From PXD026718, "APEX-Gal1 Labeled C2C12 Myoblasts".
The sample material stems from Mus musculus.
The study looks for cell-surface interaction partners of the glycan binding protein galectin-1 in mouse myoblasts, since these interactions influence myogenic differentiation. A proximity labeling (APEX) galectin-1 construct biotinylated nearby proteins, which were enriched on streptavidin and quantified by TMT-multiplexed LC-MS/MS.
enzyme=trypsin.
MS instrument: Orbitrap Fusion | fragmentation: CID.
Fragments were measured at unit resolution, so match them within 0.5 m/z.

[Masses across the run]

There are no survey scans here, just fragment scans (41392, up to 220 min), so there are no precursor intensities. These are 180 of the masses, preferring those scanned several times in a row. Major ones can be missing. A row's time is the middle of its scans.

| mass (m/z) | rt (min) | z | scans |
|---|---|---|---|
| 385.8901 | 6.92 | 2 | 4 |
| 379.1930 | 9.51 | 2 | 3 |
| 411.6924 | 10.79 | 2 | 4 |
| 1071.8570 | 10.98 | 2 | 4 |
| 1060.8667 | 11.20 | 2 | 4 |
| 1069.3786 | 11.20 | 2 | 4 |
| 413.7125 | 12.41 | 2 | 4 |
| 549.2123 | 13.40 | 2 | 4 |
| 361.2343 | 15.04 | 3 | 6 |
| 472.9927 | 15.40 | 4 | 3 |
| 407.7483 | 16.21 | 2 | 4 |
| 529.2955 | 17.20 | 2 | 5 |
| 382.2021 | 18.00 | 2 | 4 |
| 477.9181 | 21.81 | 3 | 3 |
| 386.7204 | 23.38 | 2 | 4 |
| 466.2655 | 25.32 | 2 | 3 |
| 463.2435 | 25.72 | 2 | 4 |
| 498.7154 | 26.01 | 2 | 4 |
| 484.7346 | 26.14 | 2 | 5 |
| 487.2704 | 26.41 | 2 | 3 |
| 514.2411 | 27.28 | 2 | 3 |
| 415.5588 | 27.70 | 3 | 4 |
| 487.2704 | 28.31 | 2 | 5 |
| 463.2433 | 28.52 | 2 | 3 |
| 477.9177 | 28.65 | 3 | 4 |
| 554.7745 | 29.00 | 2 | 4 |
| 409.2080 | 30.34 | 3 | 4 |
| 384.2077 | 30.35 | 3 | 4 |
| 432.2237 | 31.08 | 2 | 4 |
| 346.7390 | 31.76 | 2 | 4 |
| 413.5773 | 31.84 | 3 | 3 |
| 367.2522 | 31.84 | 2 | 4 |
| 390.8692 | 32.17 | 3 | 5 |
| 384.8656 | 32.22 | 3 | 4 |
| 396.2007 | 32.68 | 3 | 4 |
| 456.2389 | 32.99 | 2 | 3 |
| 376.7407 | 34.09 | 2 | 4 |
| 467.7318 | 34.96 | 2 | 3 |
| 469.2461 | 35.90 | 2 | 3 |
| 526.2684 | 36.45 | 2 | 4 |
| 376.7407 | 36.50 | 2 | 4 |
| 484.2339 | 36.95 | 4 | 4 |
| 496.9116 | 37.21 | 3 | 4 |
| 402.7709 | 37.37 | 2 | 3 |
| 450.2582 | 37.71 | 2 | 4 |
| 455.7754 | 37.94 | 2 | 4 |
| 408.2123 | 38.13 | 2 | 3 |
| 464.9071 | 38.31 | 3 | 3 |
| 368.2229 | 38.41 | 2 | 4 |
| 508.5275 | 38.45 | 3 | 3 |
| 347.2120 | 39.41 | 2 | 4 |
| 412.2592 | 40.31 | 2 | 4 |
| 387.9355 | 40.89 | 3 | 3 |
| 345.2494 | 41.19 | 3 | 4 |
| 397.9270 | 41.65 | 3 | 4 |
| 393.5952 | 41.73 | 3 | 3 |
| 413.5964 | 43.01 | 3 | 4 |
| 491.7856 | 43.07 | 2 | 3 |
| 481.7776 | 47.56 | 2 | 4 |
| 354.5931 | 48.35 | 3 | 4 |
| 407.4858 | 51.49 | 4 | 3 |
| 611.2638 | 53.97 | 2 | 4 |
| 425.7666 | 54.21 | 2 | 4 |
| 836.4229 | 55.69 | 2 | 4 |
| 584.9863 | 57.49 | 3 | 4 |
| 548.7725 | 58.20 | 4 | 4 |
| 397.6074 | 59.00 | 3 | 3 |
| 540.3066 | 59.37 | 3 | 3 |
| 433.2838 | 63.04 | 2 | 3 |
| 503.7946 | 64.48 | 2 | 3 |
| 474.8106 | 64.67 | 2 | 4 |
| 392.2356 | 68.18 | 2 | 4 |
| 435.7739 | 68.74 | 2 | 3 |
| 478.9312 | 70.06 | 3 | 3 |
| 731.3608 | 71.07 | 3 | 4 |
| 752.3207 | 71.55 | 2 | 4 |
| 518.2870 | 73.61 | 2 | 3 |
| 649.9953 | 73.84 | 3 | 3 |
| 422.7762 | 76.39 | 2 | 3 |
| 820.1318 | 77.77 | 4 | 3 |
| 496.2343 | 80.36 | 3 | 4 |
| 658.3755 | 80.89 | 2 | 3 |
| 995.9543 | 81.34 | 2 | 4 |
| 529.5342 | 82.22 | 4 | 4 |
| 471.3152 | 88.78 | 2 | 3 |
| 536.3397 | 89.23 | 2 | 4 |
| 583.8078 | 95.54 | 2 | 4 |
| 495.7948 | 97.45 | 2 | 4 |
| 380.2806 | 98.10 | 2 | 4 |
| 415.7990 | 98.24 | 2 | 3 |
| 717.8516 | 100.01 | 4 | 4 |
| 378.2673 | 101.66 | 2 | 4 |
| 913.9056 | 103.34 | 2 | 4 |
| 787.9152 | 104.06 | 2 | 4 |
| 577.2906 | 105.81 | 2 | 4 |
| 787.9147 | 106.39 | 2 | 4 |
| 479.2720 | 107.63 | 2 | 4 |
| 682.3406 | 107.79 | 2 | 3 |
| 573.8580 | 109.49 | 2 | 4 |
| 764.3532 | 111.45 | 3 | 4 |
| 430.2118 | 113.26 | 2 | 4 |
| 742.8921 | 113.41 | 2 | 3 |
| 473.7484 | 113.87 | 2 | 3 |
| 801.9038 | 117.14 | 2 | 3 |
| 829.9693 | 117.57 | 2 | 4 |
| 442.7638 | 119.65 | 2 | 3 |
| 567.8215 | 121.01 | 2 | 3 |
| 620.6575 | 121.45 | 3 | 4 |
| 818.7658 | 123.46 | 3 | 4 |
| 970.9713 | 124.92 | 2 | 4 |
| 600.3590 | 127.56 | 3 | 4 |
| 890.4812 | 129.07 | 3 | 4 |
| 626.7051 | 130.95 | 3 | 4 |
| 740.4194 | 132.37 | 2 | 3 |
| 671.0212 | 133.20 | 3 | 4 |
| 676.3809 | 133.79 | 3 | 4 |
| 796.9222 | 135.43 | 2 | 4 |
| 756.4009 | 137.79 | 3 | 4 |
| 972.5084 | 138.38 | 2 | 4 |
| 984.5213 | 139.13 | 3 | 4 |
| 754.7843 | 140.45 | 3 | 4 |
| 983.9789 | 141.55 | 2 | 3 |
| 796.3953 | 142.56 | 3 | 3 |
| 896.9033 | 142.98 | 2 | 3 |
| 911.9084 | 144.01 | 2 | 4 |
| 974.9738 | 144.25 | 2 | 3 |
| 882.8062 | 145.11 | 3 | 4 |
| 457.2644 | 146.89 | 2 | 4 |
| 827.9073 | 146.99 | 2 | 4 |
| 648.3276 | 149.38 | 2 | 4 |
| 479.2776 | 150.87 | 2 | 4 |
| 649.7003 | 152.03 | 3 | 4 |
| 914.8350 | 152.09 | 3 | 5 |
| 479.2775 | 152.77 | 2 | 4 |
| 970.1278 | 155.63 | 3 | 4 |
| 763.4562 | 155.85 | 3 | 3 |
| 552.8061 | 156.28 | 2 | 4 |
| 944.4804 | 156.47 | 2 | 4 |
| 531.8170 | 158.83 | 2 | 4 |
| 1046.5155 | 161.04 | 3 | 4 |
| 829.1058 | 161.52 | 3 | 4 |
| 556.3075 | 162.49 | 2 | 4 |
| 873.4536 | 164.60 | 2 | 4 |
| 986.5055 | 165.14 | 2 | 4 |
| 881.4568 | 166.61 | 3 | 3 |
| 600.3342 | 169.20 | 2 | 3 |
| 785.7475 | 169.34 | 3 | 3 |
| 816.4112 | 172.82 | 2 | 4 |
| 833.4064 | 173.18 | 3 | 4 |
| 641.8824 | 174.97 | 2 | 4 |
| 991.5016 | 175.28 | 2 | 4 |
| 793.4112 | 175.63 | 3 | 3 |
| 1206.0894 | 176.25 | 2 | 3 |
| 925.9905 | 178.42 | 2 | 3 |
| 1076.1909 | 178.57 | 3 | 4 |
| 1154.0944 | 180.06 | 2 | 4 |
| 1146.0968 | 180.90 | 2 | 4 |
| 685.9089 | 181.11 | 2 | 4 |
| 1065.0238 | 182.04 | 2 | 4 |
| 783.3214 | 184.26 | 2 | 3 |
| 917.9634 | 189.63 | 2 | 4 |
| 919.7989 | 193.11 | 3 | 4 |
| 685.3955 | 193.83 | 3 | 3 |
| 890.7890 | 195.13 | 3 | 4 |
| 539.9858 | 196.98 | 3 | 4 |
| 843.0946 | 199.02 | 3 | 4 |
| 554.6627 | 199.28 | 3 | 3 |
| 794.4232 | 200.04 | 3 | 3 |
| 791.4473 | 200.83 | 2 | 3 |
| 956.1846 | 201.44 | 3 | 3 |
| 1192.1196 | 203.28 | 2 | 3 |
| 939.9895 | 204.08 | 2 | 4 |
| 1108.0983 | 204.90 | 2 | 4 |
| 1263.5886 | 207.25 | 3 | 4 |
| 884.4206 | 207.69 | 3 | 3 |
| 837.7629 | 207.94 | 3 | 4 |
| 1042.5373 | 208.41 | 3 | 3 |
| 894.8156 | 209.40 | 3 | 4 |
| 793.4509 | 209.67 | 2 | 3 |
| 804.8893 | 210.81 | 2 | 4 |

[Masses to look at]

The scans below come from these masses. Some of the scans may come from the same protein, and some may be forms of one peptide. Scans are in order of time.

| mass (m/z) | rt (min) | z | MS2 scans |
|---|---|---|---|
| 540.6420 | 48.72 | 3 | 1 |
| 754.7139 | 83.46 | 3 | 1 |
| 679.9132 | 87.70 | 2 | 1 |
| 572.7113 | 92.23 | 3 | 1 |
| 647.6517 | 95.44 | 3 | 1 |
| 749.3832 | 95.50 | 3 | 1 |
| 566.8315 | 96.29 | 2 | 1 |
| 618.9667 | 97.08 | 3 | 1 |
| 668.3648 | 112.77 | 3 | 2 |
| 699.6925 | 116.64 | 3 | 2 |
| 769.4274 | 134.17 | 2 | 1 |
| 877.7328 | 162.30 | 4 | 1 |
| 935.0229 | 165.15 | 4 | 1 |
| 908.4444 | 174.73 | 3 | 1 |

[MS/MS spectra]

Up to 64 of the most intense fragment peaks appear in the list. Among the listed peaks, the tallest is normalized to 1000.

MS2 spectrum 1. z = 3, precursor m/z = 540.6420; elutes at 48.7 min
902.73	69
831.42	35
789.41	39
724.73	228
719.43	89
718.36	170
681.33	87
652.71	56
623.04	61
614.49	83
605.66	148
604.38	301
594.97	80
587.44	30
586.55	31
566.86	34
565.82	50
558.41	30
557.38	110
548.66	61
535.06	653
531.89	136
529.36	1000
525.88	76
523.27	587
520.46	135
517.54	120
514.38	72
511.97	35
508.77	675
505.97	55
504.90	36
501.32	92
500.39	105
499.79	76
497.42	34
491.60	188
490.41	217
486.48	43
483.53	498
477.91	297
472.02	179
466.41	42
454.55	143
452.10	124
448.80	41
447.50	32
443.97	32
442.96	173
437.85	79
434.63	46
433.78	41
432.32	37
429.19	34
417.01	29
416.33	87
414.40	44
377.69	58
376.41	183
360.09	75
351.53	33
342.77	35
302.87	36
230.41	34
Peak labels: 376.41 is y1; 490.41 is y2; 604.38 is y3; 718.36 is y4; 831.42 is y5; 416.33 is y5^2+; 594.97 is y6^2+; 681.33 is y8^2+; 454.55 is y8^3+; 724.73 is y9^2+; 483.53 is y9^3+; 432.32 is b5; 789.41 is b6; 902.73 is b7; 452.10 is b7^2+; 508.77 is b8^2+; 565.82 is b9^2+; 623.04 is b10^2+; 442.96 is b7-H2O^2+; 535.06 is prec-H2O^3+; 719.43 is y4 isotope
Interpretation: ATSGDK[TMT6plex]LNNNK[TMT6plex] (confidence 0.99)

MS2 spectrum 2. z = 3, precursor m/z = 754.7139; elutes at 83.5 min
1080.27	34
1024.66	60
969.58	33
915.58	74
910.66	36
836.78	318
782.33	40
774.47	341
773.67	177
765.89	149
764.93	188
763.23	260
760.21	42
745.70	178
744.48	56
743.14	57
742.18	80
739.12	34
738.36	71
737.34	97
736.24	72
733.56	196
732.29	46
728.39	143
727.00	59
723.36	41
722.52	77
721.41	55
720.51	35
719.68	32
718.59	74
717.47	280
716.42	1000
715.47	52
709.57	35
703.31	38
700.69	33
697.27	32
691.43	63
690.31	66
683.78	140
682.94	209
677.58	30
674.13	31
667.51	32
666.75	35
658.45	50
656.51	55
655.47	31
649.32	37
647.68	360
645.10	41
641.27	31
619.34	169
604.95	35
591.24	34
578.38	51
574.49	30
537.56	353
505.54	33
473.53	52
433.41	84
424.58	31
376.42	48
Peak labels: 376.42 is y1; 433.41 is y2; 619.34 is y4; 716.42 is y5; 537.56 is y6^2+; 647.68 is y8^2+; 682.94 is y9^2+; 763.23 is y10^2+; 836.78 is y11^2+; 1024.66 is y14^2+; 591.24 is b5; 773.67 is b11^2+; 915.58 is b14^2+; 764.93 is b11-H2O^2+; 717.47 is y5 isotope
Interpretation: ITDNM[Oxidation]FC[Carbamidomethyl]AGYK[TMT6plex]PGEGK[TMT6plex] (confidence 0.99)

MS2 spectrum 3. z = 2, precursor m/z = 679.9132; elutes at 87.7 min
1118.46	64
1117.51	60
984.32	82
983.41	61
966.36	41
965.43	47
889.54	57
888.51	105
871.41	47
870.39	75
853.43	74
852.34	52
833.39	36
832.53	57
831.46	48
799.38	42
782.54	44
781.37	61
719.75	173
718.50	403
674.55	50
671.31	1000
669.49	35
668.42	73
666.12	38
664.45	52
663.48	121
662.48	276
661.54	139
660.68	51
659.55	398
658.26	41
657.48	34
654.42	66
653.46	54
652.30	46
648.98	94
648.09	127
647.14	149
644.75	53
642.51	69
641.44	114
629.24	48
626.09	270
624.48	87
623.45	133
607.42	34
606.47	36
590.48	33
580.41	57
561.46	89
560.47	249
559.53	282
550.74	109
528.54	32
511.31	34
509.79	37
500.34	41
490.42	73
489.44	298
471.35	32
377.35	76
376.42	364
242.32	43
Peak labels: 376.42 is y1; 489.44 is y2; 560.47 is y3; 661.54 is y4; 718.50 is y5; 888.51 is y7; 559.53 is y9^2+; 242.32 is b2; 471.35 is b4; 641.44 is b6; 799.38 is b8; 511.31 is b5-NH3; 853.43 is b9-NH3; 623.45 is b6-H2O or y10^2+; 671.31 is prec-H2O^2+; 377.35 is y1 isotope; 490.42 is y2 isotope; 561.46 is y3 isotope; 889.54 is y7 isotope
Interpretation: LQTQGLGTALK[TMT6plex] (confidence 0.99)

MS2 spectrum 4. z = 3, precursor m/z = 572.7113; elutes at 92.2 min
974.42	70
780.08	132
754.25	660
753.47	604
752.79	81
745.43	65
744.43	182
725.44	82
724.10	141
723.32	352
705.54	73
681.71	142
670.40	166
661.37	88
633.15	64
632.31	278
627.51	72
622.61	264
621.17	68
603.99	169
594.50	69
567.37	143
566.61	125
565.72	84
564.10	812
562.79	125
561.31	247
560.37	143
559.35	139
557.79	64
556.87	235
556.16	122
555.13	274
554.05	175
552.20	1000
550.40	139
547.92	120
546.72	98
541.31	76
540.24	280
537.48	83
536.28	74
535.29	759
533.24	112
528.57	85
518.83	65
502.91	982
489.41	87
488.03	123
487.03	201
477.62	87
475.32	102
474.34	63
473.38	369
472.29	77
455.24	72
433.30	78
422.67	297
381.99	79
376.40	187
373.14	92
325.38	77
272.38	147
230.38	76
Peak labels: 376.40 is y1; 489.41 is y2; 744.43 is y5; 753.47 is y10^2+; 502.91 is y10^3+; 381.99 is b5^2+; 487.03 is b7^2+; 564.10 is b9^2+; 472.29 is y2-NH3; 535.29 is b8^2+ or y11^3+
Interpretation: LPPPK[TMT6plex]PLPGTLK[TMT6plex] (confidence 0.95)

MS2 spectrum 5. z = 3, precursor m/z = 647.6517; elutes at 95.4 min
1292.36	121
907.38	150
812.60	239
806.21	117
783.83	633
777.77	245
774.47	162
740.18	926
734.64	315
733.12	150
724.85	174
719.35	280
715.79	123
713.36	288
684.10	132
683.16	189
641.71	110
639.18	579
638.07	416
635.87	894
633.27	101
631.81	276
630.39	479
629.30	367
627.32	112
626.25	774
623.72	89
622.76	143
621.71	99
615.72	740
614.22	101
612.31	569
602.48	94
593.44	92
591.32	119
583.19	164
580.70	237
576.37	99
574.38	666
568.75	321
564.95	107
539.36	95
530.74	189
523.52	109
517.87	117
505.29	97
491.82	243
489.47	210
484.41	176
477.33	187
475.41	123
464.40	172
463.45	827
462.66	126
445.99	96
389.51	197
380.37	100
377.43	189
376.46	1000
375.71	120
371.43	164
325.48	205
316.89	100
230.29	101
Peak labels: 376.46 is y1; 463.45 is y2; 325.48 is y3^2+; 777.77 is y4; 389.51 is y4^2+; 489.47 is y6^2+; 568.75 is y8^2+; 612.31 is y9^2+; 719.35 is b7; 907.38 is b9; 583.19 is b12^2+; 740.18 is b14^2+; 783.83 is b15^2+; 630.39 is b6-H2O; 638.07 is b13-H2O^2+; 774.47 is b15-H2O^2+; 377.43 is y1 isotope; 464.40 is y2 isotope
Interpretation: MAPSTC[Carbamidomethyl]ASTGSLQWSK[TMT6plex] (confidence 0.99)

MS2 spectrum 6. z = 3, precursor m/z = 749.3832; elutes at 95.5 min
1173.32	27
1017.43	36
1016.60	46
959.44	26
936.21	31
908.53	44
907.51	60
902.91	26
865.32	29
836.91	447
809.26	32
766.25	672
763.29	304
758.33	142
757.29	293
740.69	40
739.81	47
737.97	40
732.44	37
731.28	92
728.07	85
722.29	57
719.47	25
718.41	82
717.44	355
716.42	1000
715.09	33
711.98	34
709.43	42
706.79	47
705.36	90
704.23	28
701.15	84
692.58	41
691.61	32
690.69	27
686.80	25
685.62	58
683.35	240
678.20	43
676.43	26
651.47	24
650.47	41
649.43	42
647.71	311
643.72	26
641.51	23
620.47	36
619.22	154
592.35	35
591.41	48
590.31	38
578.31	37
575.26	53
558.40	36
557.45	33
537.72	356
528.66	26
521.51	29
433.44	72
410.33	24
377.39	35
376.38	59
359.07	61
Against scan 2, this peptide measures about 15.99 Da lighter. Shared peaks include scan 2's y2, y4, y5, y6^2+, y8^2+, y9^2+, y10^2+ and y11^2+. Moved by the same mass, divided by the ion's charge: that scan's b5 to 575.26, b14^2+ to 907.51, y14^2+ to 1016.60.
Peak labels: 376.38 is y1; 433.44 is y2; 619.22 is y4; 716.42 is y5; 537.72 is y6^2+; 647.71 is y8^2+; 683.35 is y9^2+; 763.29 is y10^2+; 836.91 is y11^2+; 1016.60 is y14^2+; 575.26 is b5; 722.29 is b6; 766.25 is b11^2+; 907.51 is b14^2+; 705.36 is b6-NH3; 865.32 is b7-NH3; 757.29 is b11-H2O^2+ or b11-NH3^2+; 717.44 is y5 isotope
Interpretation: ITDNMFC[Carbamidomethyl]AGYK[TMT6plex]PGEGK[TMT6plex] (confidence 0.99)

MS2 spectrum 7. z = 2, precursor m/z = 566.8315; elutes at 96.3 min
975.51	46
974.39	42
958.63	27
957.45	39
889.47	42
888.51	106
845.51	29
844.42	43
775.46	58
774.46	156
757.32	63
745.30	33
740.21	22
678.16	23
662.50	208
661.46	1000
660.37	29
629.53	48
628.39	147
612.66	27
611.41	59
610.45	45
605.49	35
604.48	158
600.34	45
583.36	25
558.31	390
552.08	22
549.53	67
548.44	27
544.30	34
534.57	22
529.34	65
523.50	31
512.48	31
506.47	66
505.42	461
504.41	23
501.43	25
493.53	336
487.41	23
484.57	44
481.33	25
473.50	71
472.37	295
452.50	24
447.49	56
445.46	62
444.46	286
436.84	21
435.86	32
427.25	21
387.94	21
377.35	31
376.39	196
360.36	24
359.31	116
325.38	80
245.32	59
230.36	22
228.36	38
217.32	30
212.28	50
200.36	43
Peak labels: 376.39 is y1; 505.42 is y2; 604.48 is y3; 661.46 is y4; 774.46 is y5; 888.51 is y6; 493.53 is y7^2+; 245.32 is b2; 472.37 is b4; 529.34 is b5; 628.39 is b6; 487.41 is y2-H2O; 610.45 is b6-H2O; 611.41 is b6-NH3; 359.31 is b3 or y1-NH3; 558.31 is prec-H2O^2+; 377.35 is y1 isotope; 473.50 is b4 isotope; 506.47 is y2 isotope; 605.49 is y3 isotope; 629.53 is b6 isotope; 662.50 is y4 isotope; 775.46 is y5 isotope; 889.47 is y6 isotope
Interpretation: FPNIGVEK[TMT6plex] (confidence 0.99)

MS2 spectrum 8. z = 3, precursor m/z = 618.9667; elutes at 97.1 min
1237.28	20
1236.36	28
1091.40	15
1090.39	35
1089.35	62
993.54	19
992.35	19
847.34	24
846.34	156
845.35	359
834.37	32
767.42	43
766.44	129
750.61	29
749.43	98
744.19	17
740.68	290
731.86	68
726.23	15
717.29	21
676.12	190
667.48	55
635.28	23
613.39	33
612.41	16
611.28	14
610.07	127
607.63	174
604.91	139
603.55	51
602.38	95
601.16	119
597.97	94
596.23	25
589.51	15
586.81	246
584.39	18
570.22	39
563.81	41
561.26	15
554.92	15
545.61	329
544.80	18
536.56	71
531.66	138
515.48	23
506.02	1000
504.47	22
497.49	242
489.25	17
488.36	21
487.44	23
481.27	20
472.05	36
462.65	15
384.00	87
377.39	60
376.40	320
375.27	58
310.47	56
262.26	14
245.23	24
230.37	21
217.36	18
Peak labels: 376.40 is y1; 310.47 is y3^2+; 766.44 is y4; 384.00 is y4^2+; 506.02 is y6^2+; 570.22 is b5; 717.29 is b6; 845.35 is b7; 472.05 is b8^2+; 1089.35 is b9; 545.61 is b9^2+; 1236.36 is b10; 676.12 is b11^2+; 740.68 is b12^2+; 487.44 is y2-H2O; 749.43 is y4-NH3; 610.07 is b10-H2O^2+; 377.39 is y1 isotope; 750.61 is y4-NH3 isotope; 767.42 is y4 isotope; 846.34 is b7 isotope; 1090.39 is b9 isotope; 1237.28 is b10 isotope
Interpretation: TSEDHFQPFFNEK[TMT6plex] (confidence 0.99)

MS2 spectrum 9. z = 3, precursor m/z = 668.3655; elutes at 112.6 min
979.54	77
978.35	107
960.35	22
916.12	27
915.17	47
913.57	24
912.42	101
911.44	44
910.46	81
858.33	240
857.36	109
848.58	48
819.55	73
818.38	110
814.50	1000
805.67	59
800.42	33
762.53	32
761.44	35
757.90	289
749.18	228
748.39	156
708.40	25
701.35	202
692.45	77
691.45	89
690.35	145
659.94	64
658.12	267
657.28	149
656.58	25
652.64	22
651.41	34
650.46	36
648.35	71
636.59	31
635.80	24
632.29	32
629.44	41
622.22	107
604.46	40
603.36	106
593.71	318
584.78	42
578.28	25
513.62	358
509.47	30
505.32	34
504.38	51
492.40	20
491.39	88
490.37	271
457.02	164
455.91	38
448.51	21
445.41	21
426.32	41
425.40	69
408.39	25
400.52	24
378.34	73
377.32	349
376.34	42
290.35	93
Peak labels: 290.35 is y2; 377.32 is y3; 490.37 is y4; 603.36 is y5; 690.35 is y6; 761.44 is y7; 818.38 is y8; 978.35 is y9; 445.41 is b2; 912.42 is b6; 457.02 is b6^2+; 513.62 is b7^2+; 593.71 is b8^2+; 622.22 is b9^2+; 657.28 is b10^2+; 701.35 is b11^2+; 757.90 is b12^2+; 857.36 is b14^2+; 915.17 is b15^2+; 748.39 is b12-H2O^2+; 378.34 is y3 isotope; 491.39 is y4 isotope; 604.46 is y5 isotope; 819.55 is y8 isotope; 913.57 is b6 isotope; 979.54 is y9 isotope
Interpretation: K[TMT6plex]SPQELLC[Carbamidomethyl]GASLISDR (confidence 0.65); or [TMT6plex]-KSPQELLC[Carbamidomethyl]GASLISDR (confidence 0.30)
Same sequence; the site is what is uncertain.

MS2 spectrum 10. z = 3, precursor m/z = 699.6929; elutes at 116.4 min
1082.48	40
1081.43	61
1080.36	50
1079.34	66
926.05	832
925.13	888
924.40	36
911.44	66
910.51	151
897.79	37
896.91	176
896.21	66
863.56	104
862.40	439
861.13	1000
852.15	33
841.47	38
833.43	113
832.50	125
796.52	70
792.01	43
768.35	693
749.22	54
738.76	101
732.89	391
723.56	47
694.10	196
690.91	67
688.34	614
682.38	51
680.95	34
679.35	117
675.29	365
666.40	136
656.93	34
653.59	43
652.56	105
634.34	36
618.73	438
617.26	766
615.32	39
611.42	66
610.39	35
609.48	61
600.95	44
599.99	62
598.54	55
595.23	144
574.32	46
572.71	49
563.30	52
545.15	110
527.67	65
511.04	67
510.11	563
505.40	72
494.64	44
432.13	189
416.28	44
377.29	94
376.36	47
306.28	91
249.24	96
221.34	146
Peak labels: 376.36 is y1; 505.40 is y2; 652.56 is y3; 862.40 is y5; 432.13 is y5^2+; 510.11 is y6^2+; 595.23 is y8^2+; 675.29 is y9^2+; 732.89 is y10^2+; 768.35 is y11^2+; 832.50 is y12^2+; 861.13 is y13^2+; 896.91 is y14^2+; 925.13 is y15^2+; 617.26 is y15^3+; 249.24 is b2; 306.28 is b3; 377.29 is b4; 563.30 is b6; 749.22 is b8; 1079.34 is b11; 618.73 is b12^2+; 416.28 is b5-H2O; 545.15 is b6-H2O; 694.10 is prec-H2O^3+; 653.59 is y3 isotope; 863.56 is y5 isotope; 1080.36 is b11 isotope
Interpretation: TFGAGEADC[Carbamidomethyl]GLRPLFEK[TMT6plex] (confidence 0.99)

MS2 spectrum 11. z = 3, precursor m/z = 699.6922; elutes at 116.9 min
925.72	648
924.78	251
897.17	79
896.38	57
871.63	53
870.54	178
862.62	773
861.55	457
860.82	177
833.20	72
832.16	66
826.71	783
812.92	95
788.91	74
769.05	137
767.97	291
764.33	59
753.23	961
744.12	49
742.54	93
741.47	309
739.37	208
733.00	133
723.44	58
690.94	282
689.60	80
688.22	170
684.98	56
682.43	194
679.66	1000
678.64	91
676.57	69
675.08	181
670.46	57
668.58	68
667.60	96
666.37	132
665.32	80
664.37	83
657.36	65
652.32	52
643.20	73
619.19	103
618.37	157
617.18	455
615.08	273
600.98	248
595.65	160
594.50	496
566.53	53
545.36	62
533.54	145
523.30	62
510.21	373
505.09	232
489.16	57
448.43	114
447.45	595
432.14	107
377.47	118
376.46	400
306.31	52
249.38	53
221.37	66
Same precursor as scan 10. The peaks in common include scan 10's y1, y3, y5, y5^2+, y6^2+, y9^2+, y11^2+ and y15^3+.
Peak labels: 376.46 is y1; 652.32 is y3; 862.62 is y5; 432.14 is y5^2+; 510.21 is y6^2+; 566.53 is y7^2+; 675.08 is y9^2+; 767.97 is y11^2+; 617.18 is y15^3+; 249.38 is b2; 306.31 is b3; 545.36 is b6-H2O; 377.47 is y1 isotope
Interpretation: TFGAGEADC[Carbamidomethyl]GLRPLFEK[TMT6plex] (confidence 0.99)

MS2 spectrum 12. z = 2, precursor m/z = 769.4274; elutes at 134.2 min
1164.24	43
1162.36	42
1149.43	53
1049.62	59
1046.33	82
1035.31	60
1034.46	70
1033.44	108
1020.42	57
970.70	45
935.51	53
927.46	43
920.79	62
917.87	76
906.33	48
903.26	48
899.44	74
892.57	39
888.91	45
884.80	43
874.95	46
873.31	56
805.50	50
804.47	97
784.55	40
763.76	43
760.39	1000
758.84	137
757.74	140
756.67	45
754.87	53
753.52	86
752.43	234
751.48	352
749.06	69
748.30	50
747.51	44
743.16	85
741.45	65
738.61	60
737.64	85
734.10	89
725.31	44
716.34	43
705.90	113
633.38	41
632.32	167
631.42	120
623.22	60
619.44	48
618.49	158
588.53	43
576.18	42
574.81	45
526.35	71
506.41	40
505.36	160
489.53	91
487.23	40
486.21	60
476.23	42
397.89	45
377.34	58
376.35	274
Peak labels: 376.35 is y1; 505.36 is y2; 618.49 is y3; 804.47 is y4; 631.42 is y8^2+; 1033.44 is b8; 716.34 is b6-H2O; 760.39 is prec-H2O^2+; 377.34 is y1 isotope; 506.41 is y2 isotope; 619.44 is y3 isotope; 805.50 is y4 isotope; 1034.46 is b8 isotope
Interpretation: YLLQDTWLEK[TMT6plex] (confidence 0.99)

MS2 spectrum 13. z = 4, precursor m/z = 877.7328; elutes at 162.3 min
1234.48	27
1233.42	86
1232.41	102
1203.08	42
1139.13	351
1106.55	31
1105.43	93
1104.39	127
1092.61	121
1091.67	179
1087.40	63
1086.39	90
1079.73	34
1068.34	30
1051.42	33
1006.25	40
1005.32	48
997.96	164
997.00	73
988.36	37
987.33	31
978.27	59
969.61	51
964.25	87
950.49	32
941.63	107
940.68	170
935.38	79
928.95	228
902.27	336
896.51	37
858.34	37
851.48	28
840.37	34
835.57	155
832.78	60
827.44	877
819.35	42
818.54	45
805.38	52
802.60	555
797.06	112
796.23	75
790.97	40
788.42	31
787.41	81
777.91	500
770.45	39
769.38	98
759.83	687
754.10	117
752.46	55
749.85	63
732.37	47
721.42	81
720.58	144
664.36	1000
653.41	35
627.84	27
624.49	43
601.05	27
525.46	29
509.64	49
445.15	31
Peak labels: 732.37 is y4; 664.36 is y9^2+; 720.58 is y10^2+; 777.91 is y11^2+; 827.44 is y12^2+; 940.68 is y14^2+; 1139.13 is y18^2+; 759.83 is y18^3+; 802.60 is y19^3+; 835.57 is y20^3+; 902.27 is y22^3+; 964.25 is y24^3+; 997.96 is y25^3+; 805.38 is b7; 1005.32 is b9; 1104.39 is b10; 1232.41 is b11; 1091.67 is b20^2+; 787.41 is b7-H2O; 1086.39 is b10-H2O; 928.95 is b17^2+ or y23-H2O^3+; 788.42 is b7-H2O isotope; 1087.40 is b10-H2O isotope; 1105.43 is b10 isotope; 1233.42 is b11 isotope
Interpretation: ETWTTSVAEVQPSVLQVVNLPLVERPVC[Carbamidomethyl]K[TMT6plex] (confidence 0.99)

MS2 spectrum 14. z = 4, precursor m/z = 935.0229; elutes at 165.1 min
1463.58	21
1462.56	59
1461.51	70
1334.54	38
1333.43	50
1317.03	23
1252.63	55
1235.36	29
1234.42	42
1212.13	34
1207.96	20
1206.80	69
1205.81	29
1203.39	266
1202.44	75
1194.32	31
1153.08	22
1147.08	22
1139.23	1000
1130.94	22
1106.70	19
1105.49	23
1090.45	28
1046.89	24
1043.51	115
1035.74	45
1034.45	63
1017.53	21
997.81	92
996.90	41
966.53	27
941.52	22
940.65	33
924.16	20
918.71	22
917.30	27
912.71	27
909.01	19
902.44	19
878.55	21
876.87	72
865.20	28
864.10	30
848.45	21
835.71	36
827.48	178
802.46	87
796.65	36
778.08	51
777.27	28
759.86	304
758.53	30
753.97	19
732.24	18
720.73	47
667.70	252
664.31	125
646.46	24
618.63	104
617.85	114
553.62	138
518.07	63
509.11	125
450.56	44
Compared with scan 13, the neutral mass is about 229.16 Da heavier. Shared peaks include scan 13's y4, y9^2+, y12^2+, y14^2+, y18^3+, y19^3+ and y25^3+. Shifted by that mass: that scan's b7 to 1034.45, b9 to 1234.42, b10 to 1333.43, b11 to 1461.51.
Peak labels: 732.24 is y4; 1017.53 is y6; 509.11 is y6^2+; 664.31 is y9^2+; 827.48 is y12^2+; 940.65 is y14^2+; 996.90 is y15^2+; 759.86 is y18^3+; 1202.44 is y19^2+; 802.46 is y19^3+; 997.81 is y25^3+; 848.45 is b5; 1034.45 is b7; 1105.49 is b8; 553.62 is b8^2+; 1234.42 is b9; 617.85 is b9^2+; 1333.43 is b10; 667.70 is b10^2+; 1461.51 is b11; 1043.51 is b17^2+; 917.30 is b6-H2O; 1235.36 is b9 isotope; 1334.54 is b10 isotope; 1462.56 is b11 isotope
Interpretation: [TMT6plex]-ETWTTSVAEVQPSVLQVVNLPLVERPVC[Carbamidomethyl]K[TMT6plex] (confidence 0.99)

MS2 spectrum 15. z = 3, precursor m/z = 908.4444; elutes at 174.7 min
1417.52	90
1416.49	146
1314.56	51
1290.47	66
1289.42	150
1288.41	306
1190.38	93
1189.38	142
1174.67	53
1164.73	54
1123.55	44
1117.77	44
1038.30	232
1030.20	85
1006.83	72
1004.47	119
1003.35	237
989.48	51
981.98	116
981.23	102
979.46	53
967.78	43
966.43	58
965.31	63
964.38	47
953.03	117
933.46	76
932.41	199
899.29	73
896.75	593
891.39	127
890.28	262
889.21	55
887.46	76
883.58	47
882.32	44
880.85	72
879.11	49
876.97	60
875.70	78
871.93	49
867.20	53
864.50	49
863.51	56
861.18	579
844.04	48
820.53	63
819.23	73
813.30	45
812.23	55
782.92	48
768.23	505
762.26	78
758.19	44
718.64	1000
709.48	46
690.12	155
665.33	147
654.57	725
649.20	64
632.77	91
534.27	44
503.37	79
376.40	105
Peak labels: 376.40 is y1; 665.33 is y3; 979.46 is y7; 1123.55 is y9; 654.57 is y11^2+; 690.12 is y12^2+; 718.64 is y13^2+; 768.23 is y14^2+; 861.18 is y15^2+; 896.75 is y16^2+; 953.03 is y17^2+; 981.98 is y18^2+; 1038.30 is y19^2+; 649.20 is b6; 762.26 is b7; 819.23 is b8; 932.41 is b9; 1003.35 is b10; 1189.38 is b11; 1288.41 is b12; 1416.49 is b14; 1030.20 is b22^2+; 1174.67 is b24^2+; 964.38 is b21-H2O^2+; 933.46 is b9 isotope; 1004.47 is b10 isotope; 1190.38 is b11 isotope; 1289.42 is b12 isotope; 1417.52 is b14 isotope
Interpretation: DFDDGVLGLAWVGAPSGSSGGIC[Carbamidomethyl]EK[TMT6plex] (confidence 0.99)

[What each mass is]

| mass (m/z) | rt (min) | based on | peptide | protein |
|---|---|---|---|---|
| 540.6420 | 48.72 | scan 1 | ATSGDK[TMT6plex]LNNNK[TMT6plex] | Adam10 |
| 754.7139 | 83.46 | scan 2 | ITDNM[Oxidation]FC[Carbamidomethyl]AGYK[TMT6plex]PGEGK[TMT6plex] | F2 of Bos taurus, a contaminant |
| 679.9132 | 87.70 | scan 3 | LQTQGLGTALK[TMT6plex] | Ero1a (or a close relative) |
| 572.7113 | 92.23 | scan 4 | LPPPK[TMT6plex]PLPGTLK[TMT6plex] | Adam10 |
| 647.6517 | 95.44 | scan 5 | MAPSTC[Carbamidomethyl]ASTGSLQWSK[TMT6plex] | Adam10 |
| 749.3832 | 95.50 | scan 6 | ITDNMFC[Carbamidomethyl]AGYK[TMT6plex]PGEGK[TMT6plex] | F2 of Bos taurus, a contaminant |
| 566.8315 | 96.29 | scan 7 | FPNIGVEK[TMT6plex] | Adam10 |
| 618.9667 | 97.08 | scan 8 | TSEDHFQPFFNEK[TMT6plex] | F2 of Bos taurus, a contaminant |
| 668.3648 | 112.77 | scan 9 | K[TMT6plex]SPQELLC[Carbamidomethyl]GASLISDR (site uncertain) | F2 of Bos taurus, a contaminant |
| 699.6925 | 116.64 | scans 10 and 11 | TFGAGEADC[Carbamidomethyl]GLRPLFEK[TMT6plex] | F2 of Bos taurus, a contaminant |
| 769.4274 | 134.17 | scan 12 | YLLQDTWLEK[TMT6plex] | Ero1a |
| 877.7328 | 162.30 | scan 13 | ETWTTSVAEVQPSVLQVVNLPLVERPVC[Carbamidomethyl]K[TMT6plex] | F2 of Bos taurus, a contaminant |
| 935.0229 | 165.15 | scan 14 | [TMT6plex]-ETWTTSVAEVQPSVLQVVNLPLVERPVC[Carbamidomethyl]K[TMT6plex] | F2 of Bos taurus, a contaminant |
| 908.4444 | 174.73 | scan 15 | DFDDGVLGLAWVGAPSGSSGGIC[Carbamidomethyl]EK[TMT6plex] | Adam10 |

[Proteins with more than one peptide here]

- Scans 1, 4, 5, 7 and 15: 5 peptides of Disintegrin and metalloproteinase domain-containing protein 10 (Adam10, O35598). These scans cover residues 293-300, 323-347, 422-432, 603-618 and 711-722 of its 749 residues.
- Scans 2, 6, 8, 9, 10, 11, 13 and 14: 5 peptides of Prothrombin (F2, P00735, Bos taurus), a common contaminant. These scans cover residues 318-347, 387-402, 512-540 and 547-562 of its 625 residues.
- Scans 3 and 12: 2 peptides of ERO1-like protein alpha (Ero1a, Q8R180). These scans cover residues 262-271 and 399-409 of its 464 residues. 1 of the peptides could also come from a close relative.